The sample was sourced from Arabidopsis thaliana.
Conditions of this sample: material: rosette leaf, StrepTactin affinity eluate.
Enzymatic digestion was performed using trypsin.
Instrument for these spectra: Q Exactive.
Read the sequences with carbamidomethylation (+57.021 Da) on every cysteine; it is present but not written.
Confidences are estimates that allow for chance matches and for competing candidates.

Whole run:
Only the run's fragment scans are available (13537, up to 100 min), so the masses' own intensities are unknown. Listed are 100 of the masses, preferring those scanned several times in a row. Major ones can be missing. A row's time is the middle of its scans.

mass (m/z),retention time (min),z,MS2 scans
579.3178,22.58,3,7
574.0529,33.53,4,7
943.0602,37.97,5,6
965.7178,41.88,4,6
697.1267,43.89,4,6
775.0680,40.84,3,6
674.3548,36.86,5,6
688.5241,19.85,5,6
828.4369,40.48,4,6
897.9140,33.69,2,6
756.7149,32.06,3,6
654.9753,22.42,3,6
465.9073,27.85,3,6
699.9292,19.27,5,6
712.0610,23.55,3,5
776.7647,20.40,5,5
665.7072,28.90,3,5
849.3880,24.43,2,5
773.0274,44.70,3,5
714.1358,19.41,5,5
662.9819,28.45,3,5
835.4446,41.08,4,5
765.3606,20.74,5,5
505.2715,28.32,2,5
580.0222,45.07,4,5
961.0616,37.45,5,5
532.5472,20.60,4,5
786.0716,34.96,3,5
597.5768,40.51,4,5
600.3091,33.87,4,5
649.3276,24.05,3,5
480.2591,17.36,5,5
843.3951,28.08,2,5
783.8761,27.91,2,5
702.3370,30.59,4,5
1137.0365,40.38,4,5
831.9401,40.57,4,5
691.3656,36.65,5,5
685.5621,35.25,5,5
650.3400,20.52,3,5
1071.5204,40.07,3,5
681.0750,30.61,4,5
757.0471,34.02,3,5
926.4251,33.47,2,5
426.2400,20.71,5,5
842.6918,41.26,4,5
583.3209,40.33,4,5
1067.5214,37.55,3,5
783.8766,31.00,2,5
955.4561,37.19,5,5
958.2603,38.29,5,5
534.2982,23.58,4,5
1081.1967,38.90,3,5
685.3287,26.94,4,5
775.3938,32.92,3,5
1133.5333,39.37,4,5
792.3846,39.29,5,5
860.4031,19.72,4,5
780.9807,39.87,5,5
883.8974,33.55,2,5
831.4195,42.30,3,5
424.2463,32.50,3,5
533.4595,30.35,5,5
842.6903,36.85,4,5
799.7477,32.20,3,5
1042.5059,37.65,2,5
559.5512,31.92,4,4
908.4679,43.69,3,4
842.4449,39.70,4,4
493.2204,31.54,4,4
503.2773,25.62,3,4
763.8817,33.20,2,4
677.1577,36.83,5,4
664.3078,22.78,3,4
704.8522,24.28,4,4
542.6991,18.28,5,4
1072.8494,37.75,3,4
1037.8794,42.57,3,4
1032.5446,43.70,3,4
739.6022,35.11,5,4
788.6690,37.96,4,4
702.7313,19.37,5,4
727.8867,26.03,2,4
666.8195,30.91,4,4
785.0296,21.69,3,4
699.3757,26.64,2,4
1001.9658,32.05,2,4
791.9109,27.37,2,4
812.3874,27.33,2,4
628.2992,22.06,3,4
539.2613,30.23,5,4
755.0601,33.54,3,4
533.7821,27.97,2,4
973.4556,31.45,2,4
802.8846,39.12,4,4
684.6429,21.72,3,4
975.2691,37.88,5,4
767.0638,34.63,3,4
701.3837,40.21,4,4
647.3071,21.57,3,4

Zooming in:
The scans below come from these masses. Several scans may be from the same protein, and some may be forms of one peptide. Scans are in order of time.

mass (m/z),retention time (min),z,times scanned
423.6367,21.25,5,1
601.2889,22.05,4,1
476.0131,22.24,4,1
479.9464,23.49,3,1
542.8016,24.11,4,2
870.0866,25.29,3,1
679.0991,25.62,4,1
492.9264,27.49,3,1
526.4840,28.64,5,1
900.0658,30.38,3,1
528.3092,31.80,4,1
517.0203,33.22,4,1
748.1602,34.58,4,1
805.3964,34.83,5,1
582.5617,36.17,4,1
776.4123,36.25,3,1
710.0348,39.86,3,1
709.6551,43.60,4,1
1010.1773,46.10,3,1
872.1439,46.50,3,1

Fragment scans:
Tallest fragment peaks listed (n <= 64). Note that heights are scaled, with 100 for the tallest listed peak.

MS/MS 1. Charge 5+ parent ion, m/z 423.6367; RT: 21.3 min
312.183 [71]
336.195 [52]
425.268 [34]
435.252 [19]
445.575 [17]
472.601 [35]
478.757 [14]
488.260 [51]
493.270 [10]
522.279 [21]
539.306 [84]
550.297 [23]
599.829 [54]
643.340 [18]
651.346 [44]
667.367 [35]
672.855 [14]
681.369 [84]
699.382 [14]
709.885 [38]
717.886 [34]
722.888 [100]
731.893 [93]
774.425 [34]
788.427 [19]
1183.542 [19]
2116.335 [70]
Candidate sequences:
- GRKEEVITREYTINLHR: 90%
Protein: Large ribosomal subunit protein eL31x (RPL31C, P51420)
Fragment annotation: 312.18 y2 +HR, 425.27 y3 +L, 539.31 y4 +N, 472.60 y11+++, 699.38 b6, 599.83 b10++, 681.37 b11++ +Y, 731.89 b12++ +T, 488.26 b12+++, 788.43 b13++ +I, 522.28 y4-NH3, 643.34 y10-NH3++, 672.86 b11-NH3++, 722.89 b12-H2O++

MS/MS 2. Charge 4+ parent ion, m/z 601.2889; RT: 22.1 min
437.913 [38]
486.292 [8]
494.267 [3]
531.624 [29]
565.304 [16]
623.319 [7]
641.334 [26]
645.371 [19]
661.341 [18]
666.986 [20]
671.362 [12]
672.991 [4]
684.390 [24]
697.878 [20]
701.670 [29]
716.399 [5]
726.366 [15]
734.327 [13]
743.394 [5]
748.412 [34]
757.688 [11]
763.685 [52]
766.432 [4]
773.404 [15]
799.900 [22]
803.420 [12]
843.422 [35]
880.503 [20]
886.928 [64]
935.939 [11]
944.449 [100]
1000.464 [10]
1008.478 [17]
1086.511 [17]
Candidate sequences:
- IADSQDSSFEKRDYDGTLAQR: 90%
Protein: ATP-dependent Clp protease proteolytic subunit-related protein 1, chloroplastic (CLPR1, Q9XJ35)
Fragment annotation: 645.37 y6, 726.37 y12++, 799.90 y13++ +F, 843.42 y14++ +S, 886.93 y15++ +S, 944.45 y16++ +D, 1008.48 y17++ +Q, 701.67 y18+++ +S, 763.69 y20+++ +AD, 935.94 y16-NH3++

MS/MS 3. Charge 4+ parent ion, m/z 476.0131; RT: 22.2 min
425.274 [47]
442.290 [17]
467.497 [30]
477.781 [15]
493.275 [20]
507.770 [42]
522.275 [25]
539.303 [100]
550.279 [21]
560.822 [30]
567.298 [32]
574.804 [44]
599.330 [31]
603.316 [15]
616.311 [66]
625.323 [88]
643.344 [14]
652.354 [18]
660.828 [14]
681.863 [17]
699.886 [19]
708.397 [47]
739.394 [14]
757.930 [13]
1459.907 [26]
Relative to scan 1, the neutral mass is about 213.12 Da lighter. Shared peaks include scan 1's y4. Moved by the same mass, divided by the ion's charge: scan 1's b10++ to 493.28 (b8++ here), b11++ to 574.80 (b9++ here), b12++ to 625.32 (b10++ here), b13++ to 681.86 (b11++ here).
Candidate sequences:
- KEEVITREYTINLHR: 99%
Protein: Large ribosomal subunit protein eL31x (RPL31C, P51420)
Fragment annotation: 539.30 y4, 708.40 y11++, 757.93 y12++ +V, 599.33 b5, 493.28 b8++ +TRE, 574.80 b9++ +Y, 625.32 b10++ +T, 681.86 b11++ +I, 522.28 y4-NH3, 643.34 y10-NH3++, 699.89 y11-NH3++, 616.31 b10-H2O++

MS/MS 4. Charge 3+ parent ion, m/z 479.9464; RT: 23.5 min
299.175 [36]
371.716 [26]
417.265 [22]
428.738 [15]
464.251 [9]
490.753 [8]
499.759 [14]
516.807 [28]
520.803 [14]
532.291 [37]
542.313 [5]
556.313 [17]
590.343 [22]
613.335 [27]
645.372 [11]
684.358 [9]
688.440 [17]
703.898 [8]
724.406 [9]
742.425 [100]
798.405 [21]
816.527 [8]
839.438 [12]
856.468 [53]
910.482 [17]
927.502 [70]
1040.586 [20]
Candidate sequences:
- VINALANPIDGRGK: 99%
Protein: ATP synthase subunit alpha, chloroplastic (atpA, P56757)
Fragment annotation: 417.27 y4, 532.29 y5 +D, 645.37 y6 +I, 742.43 y7 +P, 371.72 y7++, 856.47 y8 +N, 428.74 y8++, 927.50 y9 +A, 464.25 y9++, 1040.59 y10 +L, 520.80 y10++, 556.31 y11++ +A, 613.34 y12++ +N, 724.41 y7-H2O, 839.44 y8-NH3, 910.48 y9-NH3, 299.18 int INA

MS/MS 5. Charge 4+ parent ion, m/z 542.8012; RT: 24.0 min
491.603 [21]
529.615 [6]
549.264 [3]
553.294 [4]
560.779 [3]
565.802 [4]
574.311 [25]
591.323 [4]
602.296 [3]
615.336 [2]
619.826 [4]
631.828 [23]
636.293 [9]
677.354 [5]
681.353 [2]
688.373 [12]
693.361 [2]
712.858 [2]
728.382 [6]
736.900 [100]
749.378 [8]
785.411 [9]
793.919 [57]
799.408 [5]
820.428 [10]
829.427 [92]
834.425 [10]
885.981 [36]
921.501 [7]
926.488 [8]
Against scan 4, the neutral mass is about 730.36 Da heavier. Moved by the same mass, divided by the ion's charge: that scan's y7++ to 736.90 (y14++ here), y8++ to 793.92 (y15++ here), y9++ to 829.43 (y16++ here), y10++ to 885.98 (y17++ here), y11++ to 921.50 (y18++ here).
Candidate sequences:
- VINALANPIDGRGKISASESR: 99%
Protein: ATP synthase subunit alpha, chloroplastic (atpA, P56757)
Fragment annotation: 549.26 y5, 636.29 y6 +S, 749.38 y7 +I, 574.31 y11++, 631.83 y12++ +D, 688.37 y13++ +I, 736.90 y14++ +P, 491.60 y14+++, 793.92 y15++ +N, 529.62 y15+++, 829.43 y16++ +A, 553.29 y16+++, 885.98 y17++ +L, 921.50 y18++ +A, 565.80 y11-NH3++, 728.38 y14-NH3++, 785.41 y15-NH3++, 820.43 y16-H2O++

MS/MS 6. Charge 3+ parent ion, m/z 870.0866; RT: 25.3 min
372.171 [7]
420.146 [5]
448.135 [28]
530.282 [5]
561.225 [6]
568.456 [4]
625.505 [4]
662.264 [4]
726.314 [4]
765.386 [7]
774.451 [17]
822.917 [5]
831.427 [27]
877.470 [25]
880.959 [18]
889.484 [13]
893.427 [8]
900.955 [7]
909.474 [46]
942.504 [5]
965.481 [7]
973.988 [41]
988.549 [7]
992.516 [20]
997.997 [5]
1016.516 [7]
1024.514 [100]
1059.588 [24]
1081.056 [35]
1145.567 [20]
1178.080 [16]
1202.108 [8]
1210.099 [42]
Candidate sequences:
- [+42.0106]-M[+15.9949]EEITEGVNNM[+15.9949]NLAVDTQKKNR: 99%
Protein: Alba DNA/RNA-binding protein (IRP5, Q9LP53)
Fragment annotation: 774.45 y6, 889.48 y7 +D, 988.55 y8 +V, 1059.59 y9 +A, 831.43 y14++, 880.96 y15++ +V, 909.47 y16++ +G, 973.99 y17++ +E, 1024.51 y18++ +T, 1081.06 y19++ +I, 1145.57 y20++ +E, 1210.10 y21++ +E, 448.14 b3 +[+42.0106]-M[+15.9949]EE, 561.23 b4 +I, 662.26 b5 +T, 765.39 y13-H2O++, 822.92 y14-NH3++, 877.47 y16-CH4SO++, 900.96 y16-NH3++, 965.48 y17-NH3++, 992.52 y18-CH4SO++, 420.15 a3

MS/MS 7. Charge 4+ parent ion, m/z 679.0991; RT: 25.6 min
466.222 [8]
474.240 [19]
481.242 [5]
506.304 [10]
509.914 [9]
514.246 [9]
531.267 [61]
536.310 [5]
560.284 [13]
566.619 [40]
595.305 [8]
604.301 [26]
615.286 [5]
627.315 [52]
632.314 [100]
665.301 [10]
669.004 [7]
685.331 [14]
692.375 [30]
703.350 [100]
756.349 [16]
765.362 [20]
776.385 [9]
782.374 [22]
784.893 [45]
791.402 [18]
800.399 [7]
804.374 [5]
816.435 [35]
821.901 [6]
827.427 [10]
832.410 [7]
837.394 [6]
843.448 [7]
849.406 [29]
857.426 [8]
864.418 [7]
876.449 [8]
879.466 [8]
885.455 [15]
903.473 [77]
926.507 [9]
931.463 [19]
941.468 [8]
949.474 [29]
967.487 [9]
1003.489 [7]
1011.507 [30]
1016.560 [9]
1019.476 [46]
Candidate sequences:
- AVVVHADPDDLGKGGHELSLATGNAGGR: 99%
Protein: Superoxide dismutase [Cu-Zn] 1 (CSD1, P24704)
Fragment annotation: 474.24 y5, 531.27 y6 +G, 632.31 y7 +T, 703.35 y8 +A, 816.44 y9 +L, 903.47 y10 +S, 1016.56 y11 +L, 791.40 y17++, 1011.51 y21++, 782.37 y24+++ +HAD, 506.30 b5, 692.38 b7 +AD, 1019.48 b10 +PDD, 595.31 b12++ +LG, 784.89 b16++, 849.41 b17++ +E, 566.62 b17+++, 604.30 b18+++ +L, 949.47 b19++ +S, 514.25 y6-NH3, 615.29 y7-NH3, 685.33 y8-H2O, 885.46 y10-H2O, 776.39 b16-NH3++

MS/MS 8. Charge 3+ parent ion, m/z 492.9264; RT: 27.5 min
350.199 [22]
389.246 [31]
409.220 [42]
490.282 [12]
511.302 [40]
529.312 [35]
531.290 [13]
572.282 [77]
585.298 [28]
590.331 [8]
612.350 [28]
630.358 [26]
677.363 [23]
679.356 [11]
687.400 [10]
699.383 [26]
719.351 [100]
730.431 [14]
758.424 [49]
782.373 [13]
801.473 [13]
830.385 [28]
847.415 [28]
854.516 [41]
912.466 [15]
Candidate sequences:
- RGLTTTQFYFSR: 90%
Protein: Magnesium protoporphyrin IX methyltransferase, chloroplastic (CHLM, Q9SW18)
Fragment annotation: 409.22 y3 +FSR, 572.28 y4 +Y, 719.35 y5 +F, 847.42 y6 +Q, 529.31 b5, 630.36 b6 +T, 758.42 b7 +Q, 830.39 y6-NH3, 511.30 b5-H2O, 612.35 b6-H2O

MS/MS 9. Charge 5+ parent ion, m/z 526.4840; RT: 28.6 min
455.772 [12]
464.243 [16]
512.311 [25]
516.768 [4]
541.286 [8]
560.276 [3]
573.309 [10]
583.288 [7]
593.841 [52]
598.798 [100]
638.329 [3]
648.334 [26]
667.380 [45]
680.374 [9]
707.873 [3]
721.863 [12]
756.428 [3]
Candidate sequences:
- RPPGREAYPGDVFYLHSRLLER: 90%
Protein: ATP synthase subunit alpha, chloroplastic (atpA, P56757)
Fragment annotation: 455.77 y7++, 512.31 y8++ +L, 593.84 y9++ +Y, 667.38 y10++ +F, 464.24 b8++, 541.29 b10++ +PG, 598.80 b11++ +D, 648.33 b12++ +V, 721.86 b13++ +F, 756.43 y6-NH3

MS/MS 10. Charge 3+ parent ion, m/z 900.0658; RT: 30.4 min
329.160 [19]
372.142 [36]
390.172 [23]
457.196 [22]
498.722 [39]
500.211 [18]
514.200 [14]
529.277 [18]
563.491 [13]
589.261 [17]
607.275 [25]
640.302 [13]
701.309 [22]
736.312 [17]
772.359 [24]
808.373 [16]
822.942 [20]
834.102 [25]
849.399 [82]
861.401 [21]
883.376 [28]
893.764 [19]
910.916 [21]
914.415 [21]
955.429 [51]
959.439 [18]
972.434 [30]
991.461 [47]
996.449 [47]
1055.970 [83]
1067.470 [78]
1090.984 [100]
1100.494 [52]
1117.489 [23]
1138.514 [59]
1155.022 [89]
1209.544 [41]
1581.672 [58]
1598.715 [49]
Candidate sequences:
- SEKFDELM[+15.9949]AAANEEKEAAEAQEQN: 99%
Protein: Alba DNA/RNA-binding protein (IRP5, Q9LP53)
Fragment annotation: 589.26 y5, 607.28 b5, 736.31 b6 +E, 849.40 b7 +L, 996.45 b8 +M[+15.9949], 498.72 b8++, 1067.47 b9 +A, 1138.51 b10 +A, 1209.54 b11 +A, 1581.67 b14 +NEE, 955.43 b17++ +KEA, 1090.98 b20++ +AEA, 1155.02 b21++ +Q, 500.21 y4-H2O, 1100.49 y10-NH3, 910.92 b16-H2O++, 390.17 int ELM[+15.9949]

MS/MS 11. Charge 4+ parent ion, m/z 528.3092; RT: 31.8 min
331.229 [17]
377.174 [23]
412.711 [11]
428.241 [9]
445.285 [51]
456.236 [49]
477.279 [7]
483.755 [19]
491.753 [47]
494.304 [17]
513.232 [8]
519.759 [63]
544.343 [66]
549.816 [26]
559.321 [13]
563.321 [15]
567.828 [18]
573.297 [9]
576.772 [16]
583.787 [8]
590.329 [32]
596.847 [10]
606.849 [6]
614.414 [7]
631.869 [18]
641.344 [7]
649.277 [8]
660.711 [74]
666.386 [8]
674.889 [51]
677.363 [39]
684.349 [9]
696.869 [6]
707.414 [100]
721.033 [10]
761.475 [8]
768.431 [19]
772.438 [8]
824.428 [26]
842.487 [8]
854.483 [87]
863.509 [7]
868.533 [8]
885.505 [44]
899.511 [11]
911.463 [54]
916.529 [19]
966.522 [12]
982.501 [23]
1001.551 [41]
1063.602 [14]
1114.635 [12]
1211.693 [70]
Candidate sequences:
- IQVSNTKKPLFFYVNLAK: 99%
Protein: Alba DNA/RNA-binding protein (IRP5, Q9LP53)
Fragment annotation: 445.29 y4, 544.34 y5 +V, 707.41 y6 +Y, 854.48 y7 +F, 1001.55 y8 +F, 1114.64 y9 +L, 1211.69 y10 +P, 885.51 y15++, 666.39 y17+++ +QV

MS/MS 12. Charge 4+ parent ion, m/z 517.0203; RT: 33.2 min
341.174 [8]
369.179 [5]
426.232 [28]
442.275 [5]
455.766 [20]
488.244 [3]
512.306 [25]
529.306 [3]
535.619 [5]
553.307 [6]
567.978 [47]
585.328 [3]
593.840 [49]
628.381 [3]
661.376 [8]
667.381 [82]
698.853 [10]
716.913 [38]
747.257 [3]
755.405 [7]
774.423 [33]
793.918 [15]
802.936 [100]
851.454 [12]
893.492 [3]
Relative to scan 9, this peptide measures about 563.33 Da lighter. Shared peaks include that scan's y7++, y8++, y9++ and y10++.
Candidate sequences:
- EAYPGDVFYLHSRLLER: 99%
Protein: ATP synthase subunit alpha, chloroplastic (atpA, P56757)
Fragment annotation: 455.77 y7++, 512.31 y8++ +L, 593.84 y9++ +Y, 667.38 y10++ +F, 716.91 y11++ +V, 774.42 y12++ +D, 802.94 y13++ +G, 535.62 y13+++, 851.45 y14++ +P, 567.98 y14+++, 426.23 y14++++, 893.49 y7-NH3, 585.33 y9-NH3++, 793.92 y13-H2O++, 369.18 int PGDV

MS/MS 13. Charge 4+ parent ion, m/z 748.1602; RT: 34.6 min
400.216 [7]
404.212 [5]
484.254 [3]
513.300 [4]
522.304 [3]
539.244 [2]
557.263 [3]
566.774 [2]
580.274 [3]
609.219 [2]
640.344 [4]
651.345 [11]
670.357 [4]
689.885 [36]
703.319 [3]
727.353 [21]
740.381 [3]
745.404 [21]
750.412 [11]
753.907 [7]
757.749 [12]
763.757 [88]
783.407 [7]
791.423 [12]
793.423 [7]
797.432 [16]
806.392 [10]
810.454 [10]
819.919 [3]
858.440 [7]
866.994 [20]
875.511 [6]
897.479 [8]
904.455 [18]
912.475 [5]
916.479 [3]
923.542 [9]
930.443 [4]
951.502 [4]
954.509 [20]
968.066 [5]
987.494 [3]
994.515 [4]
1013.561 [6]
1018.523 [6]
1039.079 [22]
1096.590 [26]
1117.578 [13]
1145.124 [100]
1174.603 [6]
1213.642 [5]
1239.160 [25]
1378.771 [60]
Candidate sequences:
- SIAQISTPDGSSLLLQPYDKSSLKAIEK: 90%
Protein: Ribosome-recycling factor, chloroplastic (RRF, Q9M1X0)
Fragment annotation: 875.51 y8, 1378.77 y12, 689.89 y12++, 753.91 y13++ +Q, 810.45 y14++ +L, 866.99 y15++ +L, 923.54 y16++ +L, 1039.08 y19++ +GSS, 1096.59 y20++ +D, 1145.12 y21++ +P, 763.76 y21+++, 797.43 y22+++ +T, 1239.16 y23++ +S, 400.22 b4, 513.30 b5 +I, 745.40 y13-NH3++

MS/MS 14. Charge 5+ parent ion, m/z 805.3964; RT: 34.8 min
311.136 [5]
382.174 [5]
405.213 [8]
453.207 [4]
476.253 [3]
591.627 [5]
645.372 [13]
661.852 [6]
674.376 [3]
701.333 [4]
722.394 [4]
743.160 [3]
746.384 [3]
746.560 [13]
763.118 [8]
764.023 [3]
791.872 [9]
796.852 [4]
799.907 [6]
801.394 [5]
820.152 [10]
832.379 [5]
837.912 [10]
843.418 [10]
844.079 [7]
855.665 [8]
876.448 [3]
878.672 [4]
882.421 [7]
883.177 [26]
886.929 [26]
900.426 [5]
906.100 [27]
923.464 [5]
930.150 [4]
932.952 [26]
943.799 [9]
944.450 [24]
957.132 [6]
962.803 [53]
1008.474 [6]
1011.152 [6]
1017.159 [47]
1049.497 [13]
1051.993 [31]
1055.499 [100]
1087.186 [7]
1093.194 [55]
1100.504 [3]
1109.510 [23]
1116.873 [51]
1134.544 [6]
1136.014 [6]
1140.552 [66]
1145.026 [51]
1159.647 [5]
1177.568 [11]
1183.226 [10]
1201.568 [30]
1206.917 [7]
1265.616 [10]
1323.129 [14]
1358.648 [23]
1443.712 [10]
Compared with scan 2, the neutral mass is about 1620.82 Da heavier. Recurring here: scan 2's y6, y13++, y14++, y15++, y16++ and y17++.
Candidate sequences:
- YLQAQAAIDYGIADKIADSQDSSFEKRDYDGTLAQR: 99%
Protein: ATP-dependent Clp protease proteolytic subunit-related protein 1, chloroplastic (CLPR1, Q9XJ35)
Fragment annotation: 645.37 y6, 923.46 y8 +YD, 661.85 y11++ +KRD, 799.91 y13++ +FE, 843.42 y14++ +S, 886.93 y15++ +S, 591.63 y15+++, 944.45 y16++ +D, 1008.47 y17++ +Q, 1051.99 y18++ +S, 1109.51 y19++ +D, 1145.03 y20++ +A, 1201.57 y21++ +I, 1265.62 y22++ +K, 844.08 y22+++, 1323.13 y23++ +D, 882.42 y23+++, 1358.65 y24++ +A, 906.10 y24+++, 1443.71 y26++ +GI, 962.80 y26+++, 1017.16 y27+++ +Y, 1055.50 y28+++ +D, 1093.19 y29+++ +I, 1116.87 y30+++ +A, 1140.55 y31+++ +A, 1206.92 y33+++ +AQ, 405.21 b3 +YLQ, 476.25 b4 +A, 746.38 b7 +QAA, 943.80 b26+++, 1100.50 y19-H2O++, 1136.01 y20-H2O++

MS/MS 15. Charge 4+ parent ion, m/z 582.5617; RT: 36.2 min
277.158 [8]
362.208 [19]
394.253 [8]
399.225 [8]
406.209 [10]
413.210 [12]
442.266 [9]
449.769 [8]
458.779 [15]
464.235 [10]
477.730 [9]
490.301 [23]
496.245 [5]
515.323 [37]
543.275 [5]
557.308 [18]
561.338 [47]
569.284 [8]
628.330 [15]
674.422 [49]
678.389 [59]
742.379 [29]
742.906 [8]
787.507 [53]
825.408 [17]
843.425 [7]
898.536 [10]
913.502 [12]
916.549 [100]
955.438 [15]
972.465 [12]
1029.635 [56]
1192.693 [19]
Candidate sequences:
- AKELDANTEYYIELLAKGTGK: 99%
Protein: ATP-dependent Clp protease proteolytic subunit-related protein 1, chloroplastic (CLPR1, Q9XJ35)
Fragment annotation: 362.21 y4, 490.30 y5 +K, 561.34 y6 +A, 674.42 y7 +L, 787.51 y8 +L, 394.25 y8++, 916.55 y9 +E, 458.78 y9++, 1029.64 y10 +I, 515.32 y10++, 1192.69 y11 +Y, 678.39 y12++ +Y, 742.91 y13++ +E, 442.27 b4, 628.33 b6 +DA, 742.38 b7 +N, 843.43 b8 +T, 972.47 b9 +E, 898.54 y9-H2O, 449.77 y9-H2O++, 825.41 b8-H2O, 413.21 b8-H2O++, 955.44 b9-NH3, 477.73 b9-H2O++, 277.16 int YI

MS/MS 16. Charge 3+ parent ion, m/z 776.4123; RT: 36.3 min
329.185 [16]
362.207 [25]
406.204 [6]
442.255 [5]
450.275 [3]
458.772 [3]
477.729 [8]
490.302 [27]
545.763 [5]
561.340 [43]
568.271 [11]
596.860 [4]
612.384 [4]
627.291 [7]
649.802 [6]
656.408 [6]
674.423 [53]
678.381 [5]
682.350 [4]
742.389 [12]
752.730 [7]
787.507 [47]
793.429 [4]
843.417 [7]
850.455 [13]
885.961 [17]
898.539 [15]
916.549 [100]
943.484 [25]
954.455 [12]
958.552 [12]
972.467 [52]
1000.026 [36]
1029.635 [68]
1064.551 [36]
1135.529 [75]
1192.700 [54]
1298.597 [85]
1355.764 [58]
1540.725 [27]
Same neutral mass as scan 15, in a different charge state and at about the same time. The peaks in common include that scan's y5, y6, y7, y8, y9, y10, y11 and y12++.
Candidate sequences:
- AKELDANTEYYIELLAKGTGK: 99%
Protein: ATP-dependent Clp protease proteolytic subunit-related protein 1, chloroplastic (CLPR1, Q9XJ35)
Fragment annotation: 362.21 y4, 490.30 y5 +K, 561.34 y6 +A, 674.42 y7 +L, 787.51 y8 +L, 916.55 y9 +E, 1029.64 y10 +I, 1192.70 y11 +Y, 596.86 y11++, 1355.76 y12 +Y, 678.38 y12++, 793.43 y14++ +TE, 850.46 y15++ +N, 885.96 y16++ +A, 943.48 y17++ +D, 1000.03 y18++ +L, 1064.55 y19++ +E, 752.73 y20+++ +K, 329.19 b3 +AKE, 843.42 b8, 972.47 b9 +E, 1135.53 b10 +Y, 568.27 b10++, 1298.60 b11 +Y, 649.80 b11++, 1540.73 b13 +IE, 656.41 y7-H2O, 898.54 y9-H2O, 954.46 b9-H2O, 477.73 b9-H2O++

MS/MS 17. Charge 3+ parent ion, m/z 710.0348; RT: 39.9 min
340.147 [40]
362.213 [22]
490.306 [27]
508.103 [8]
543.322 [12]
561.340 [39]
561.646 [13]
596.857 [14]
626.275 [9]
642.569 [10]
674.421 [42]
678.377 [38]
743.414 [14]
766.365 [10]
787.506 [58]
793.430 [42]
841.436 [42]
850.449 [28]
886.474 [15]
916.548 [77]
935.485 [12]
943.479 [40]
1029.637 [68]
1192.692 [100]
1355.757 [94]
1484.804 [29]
Compared with scan 16, the neutral mass is about 199.13 Da lighter. Recurring here: that scan's y10, y11, y11++, y12, y12++, y14++, y15++ and y17++.
Candidate sequences:
- ELDANTEYYIELLAKGTGK: 99%
Protein: ATP-dependent Clp protease proteolytic subunit-related protein 1, chloroplastic (CLPR1, Q9XJ35)
Fragment annotation: 490.31 y5, 561.34 y6 +A, 674.42 y7 +L, 787.51 y8 +L, 916.55 y9 +E, 1029.64 y10 +I, 1192.69 y11 +Y, 596.86 y11++, 1355.76 y12 +Y, 678.38 y12++, 1484.80 y13 +E, 793.43 y14++ +T, 850.45 y15++ +N, 943.48 y17++ +DA, 543.32 y6-H2O, 841.44 y15-H2O++, 340.15 b3-H2O, 626.28 b6-H2O

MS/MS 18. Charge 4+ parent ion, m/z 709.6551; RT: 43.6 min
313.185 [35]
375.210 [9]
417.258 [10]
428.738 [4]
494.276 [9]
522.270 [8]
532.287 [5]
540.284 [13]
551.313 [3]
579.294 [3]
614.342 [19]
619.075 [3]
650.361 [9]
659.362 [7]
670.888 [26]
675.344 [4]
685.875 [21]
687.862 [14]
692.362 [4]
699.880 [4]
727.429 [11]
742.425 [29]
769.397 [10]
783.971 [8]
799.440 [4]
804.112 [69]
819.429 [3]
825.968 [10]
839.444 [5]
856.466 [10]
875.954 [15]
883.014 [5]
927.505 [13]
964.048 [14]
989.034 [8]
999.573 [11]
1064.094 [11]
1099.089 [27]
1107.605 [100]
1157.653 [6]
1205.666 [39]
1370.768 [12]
Relative to scan 4, this peptide measures about 1397.77 Da heavier. The peaks in common include scan 4's y4, y5, y7, y8, y8++ and y9.
Candidate sequences:
- IAQIPVSEAYLGRVINALANPIDGRGK: 99%
Protein: ATP synthase subunit alpha, chloroplastic (atpA, P56757)
Fragment annotation: 417.26 y4, 532.29 y5 +D, 742.43 y7 +PI, 856.47 y8 +N, 428.74 y8++, 927.51 y9 +A, 825.97 y16++, 964.05 y18++ +YL, 999.57 y19++ +A, 1064.09 y20++ +E, 1107.61 y21++ +S, 1205.67 y23++ +PV, 804.11 y23+++, 313.19 b3 +IAQ, 699.88 b13++, 839.44 y8-NH3, 1099.09 y21-NH3++

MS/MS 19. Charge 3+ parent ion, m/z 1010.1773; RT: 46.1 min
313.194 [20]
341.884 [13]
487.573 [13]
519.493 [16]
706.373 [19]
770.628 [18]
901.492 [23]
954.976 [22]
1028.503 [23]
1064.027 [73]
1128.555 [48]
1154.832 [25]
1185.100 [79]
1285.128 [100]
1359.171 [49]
Candidate sequences:
- LAQFAELEAFSQFSSDLDKATQNQLAR: 90%
Protein: ATP synthase subunit alpha, chloroplastic (atpA, P56757)
Fragment annotation: 901.49 y8, 954.98 y17++, 1028.50 y18++ +F, 1064.03 y19++ +A, 1128.56 y20++ +E, 1185.10 y21++ +L, 1285.13 y23++ +AE

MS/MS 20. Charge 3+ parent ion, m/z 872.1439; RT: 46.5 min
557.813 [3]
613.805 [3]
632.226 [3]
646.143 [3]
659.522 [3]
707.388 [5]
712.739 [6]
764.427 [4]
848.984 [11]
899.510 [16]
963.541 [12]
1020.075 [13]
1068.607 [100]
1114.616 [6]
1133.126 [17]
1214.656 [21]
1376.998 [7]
Candidate sequences:
- SVYEPLQTGLIAIDSMIPIGRGQR: 90%
Protein: ATP synthase subunit alpha, chloroplastic (atpA, P56757)
Fragment annotation: 1114.62 y10, 557.81 y10++, 707.39 y13++ +AID, 848.98 y16++ +GLI, 899.51 y17++ +T, 963.54 y18++ +Q, 1020.08 y19++ +L, 1068.61 y20++ +P, 1133.13 y21++ +E, 1214.66 y22++ +Y

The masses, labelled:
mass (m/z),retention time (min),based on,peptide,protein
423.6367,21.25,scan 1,GRKEEVITREYTINLHR,RPL31C
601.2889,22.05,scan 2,IADSQDSSFEKRDYDGTLAQR,CLPR1
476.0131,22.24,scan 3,KEEVITREYTINLHR,RPL31C
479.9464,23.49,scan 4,VINALANPIDGRGK,atpA
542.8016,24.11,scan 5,VINALANPIDGRGKISASESR,atpA
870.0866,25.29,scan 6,[+42.0106]-M[+15.9949]EEITEGVNNM[+15.9949]NLAVDTQKKNR,IRP5
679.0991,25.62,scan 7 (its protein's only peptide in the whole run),AVVVHADPDDLGKGGHELSLATGNAGGR,CSD1 (rests on one peptide)
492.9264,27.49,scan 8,RGLTTTQFYFSR,CHLM
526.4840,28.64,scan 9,RPPGREAYPGDVFYLHSRLLER,atpA
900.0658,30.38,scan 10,SEKFDELM[+15.9949]AAANEEKEAAEAQEQN,IRP5
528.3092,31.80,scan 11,IQVSNTKKPLFFYVNLAK,IRP5
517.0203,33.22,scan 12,EAYPGDVFYLHSRLLER,atpA
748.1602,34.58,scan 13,SIAQISTPDGSSLLLQPYDKSSLKAIEK,RRF
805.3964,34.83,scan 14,YLQAQAAIDYGIADKIADSQDSSFEKRDYDGTLAQR,CLPR1
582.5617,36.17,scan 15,AKELDANTEYYIELLAKGTGK,CLPR1
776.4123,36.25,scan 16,AKELDANTEYYIELLAKGTGK,CLPR1
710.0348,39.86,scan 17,ELDANTEYYIELLAKGTGK,CLPR1
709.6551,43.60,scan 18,IAQIPVSEAYLGRVINALANPIDGRGK,atpA
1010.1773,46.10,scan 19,LAQFAELEAFSQFSSDLDKATQNQLAR,atpA
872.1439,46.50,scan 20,SVYEPLQTGLIAIDSMIPIGRGQR,atpA

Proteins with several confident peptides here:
- Scans 1 and 3: 2 peptides of Large ribosomal subunit protein eL31x (RPL31C, P51420). These scans cover residues 6-22 of its 119 residues.
- Scans 2, 14, 15, 16 and 17: 4 peptides of ATP-dependent Clp protease proteolytic subunit-related protein 1, chloroplastic (CLPR1, Q9XJ35). These scans cover residues 302-322 and 336-371 of its 387 residues.
- Scans 4, 5, 9, 12, 18, 19 and 20: 7 peptides of ATP synthase subunit alpha, chloroplastic (atpA, P56757). These scans cover residues 95-128, 142-165, 280-301 and 387-413 of its 507 residues.
- Scans 6, 10 and 11: 3 peptides of Alba DNA/RNA-binding protein (IRP5, Q9LP53). These scans cover residues 1-40 and 107-130 of its 130 residues.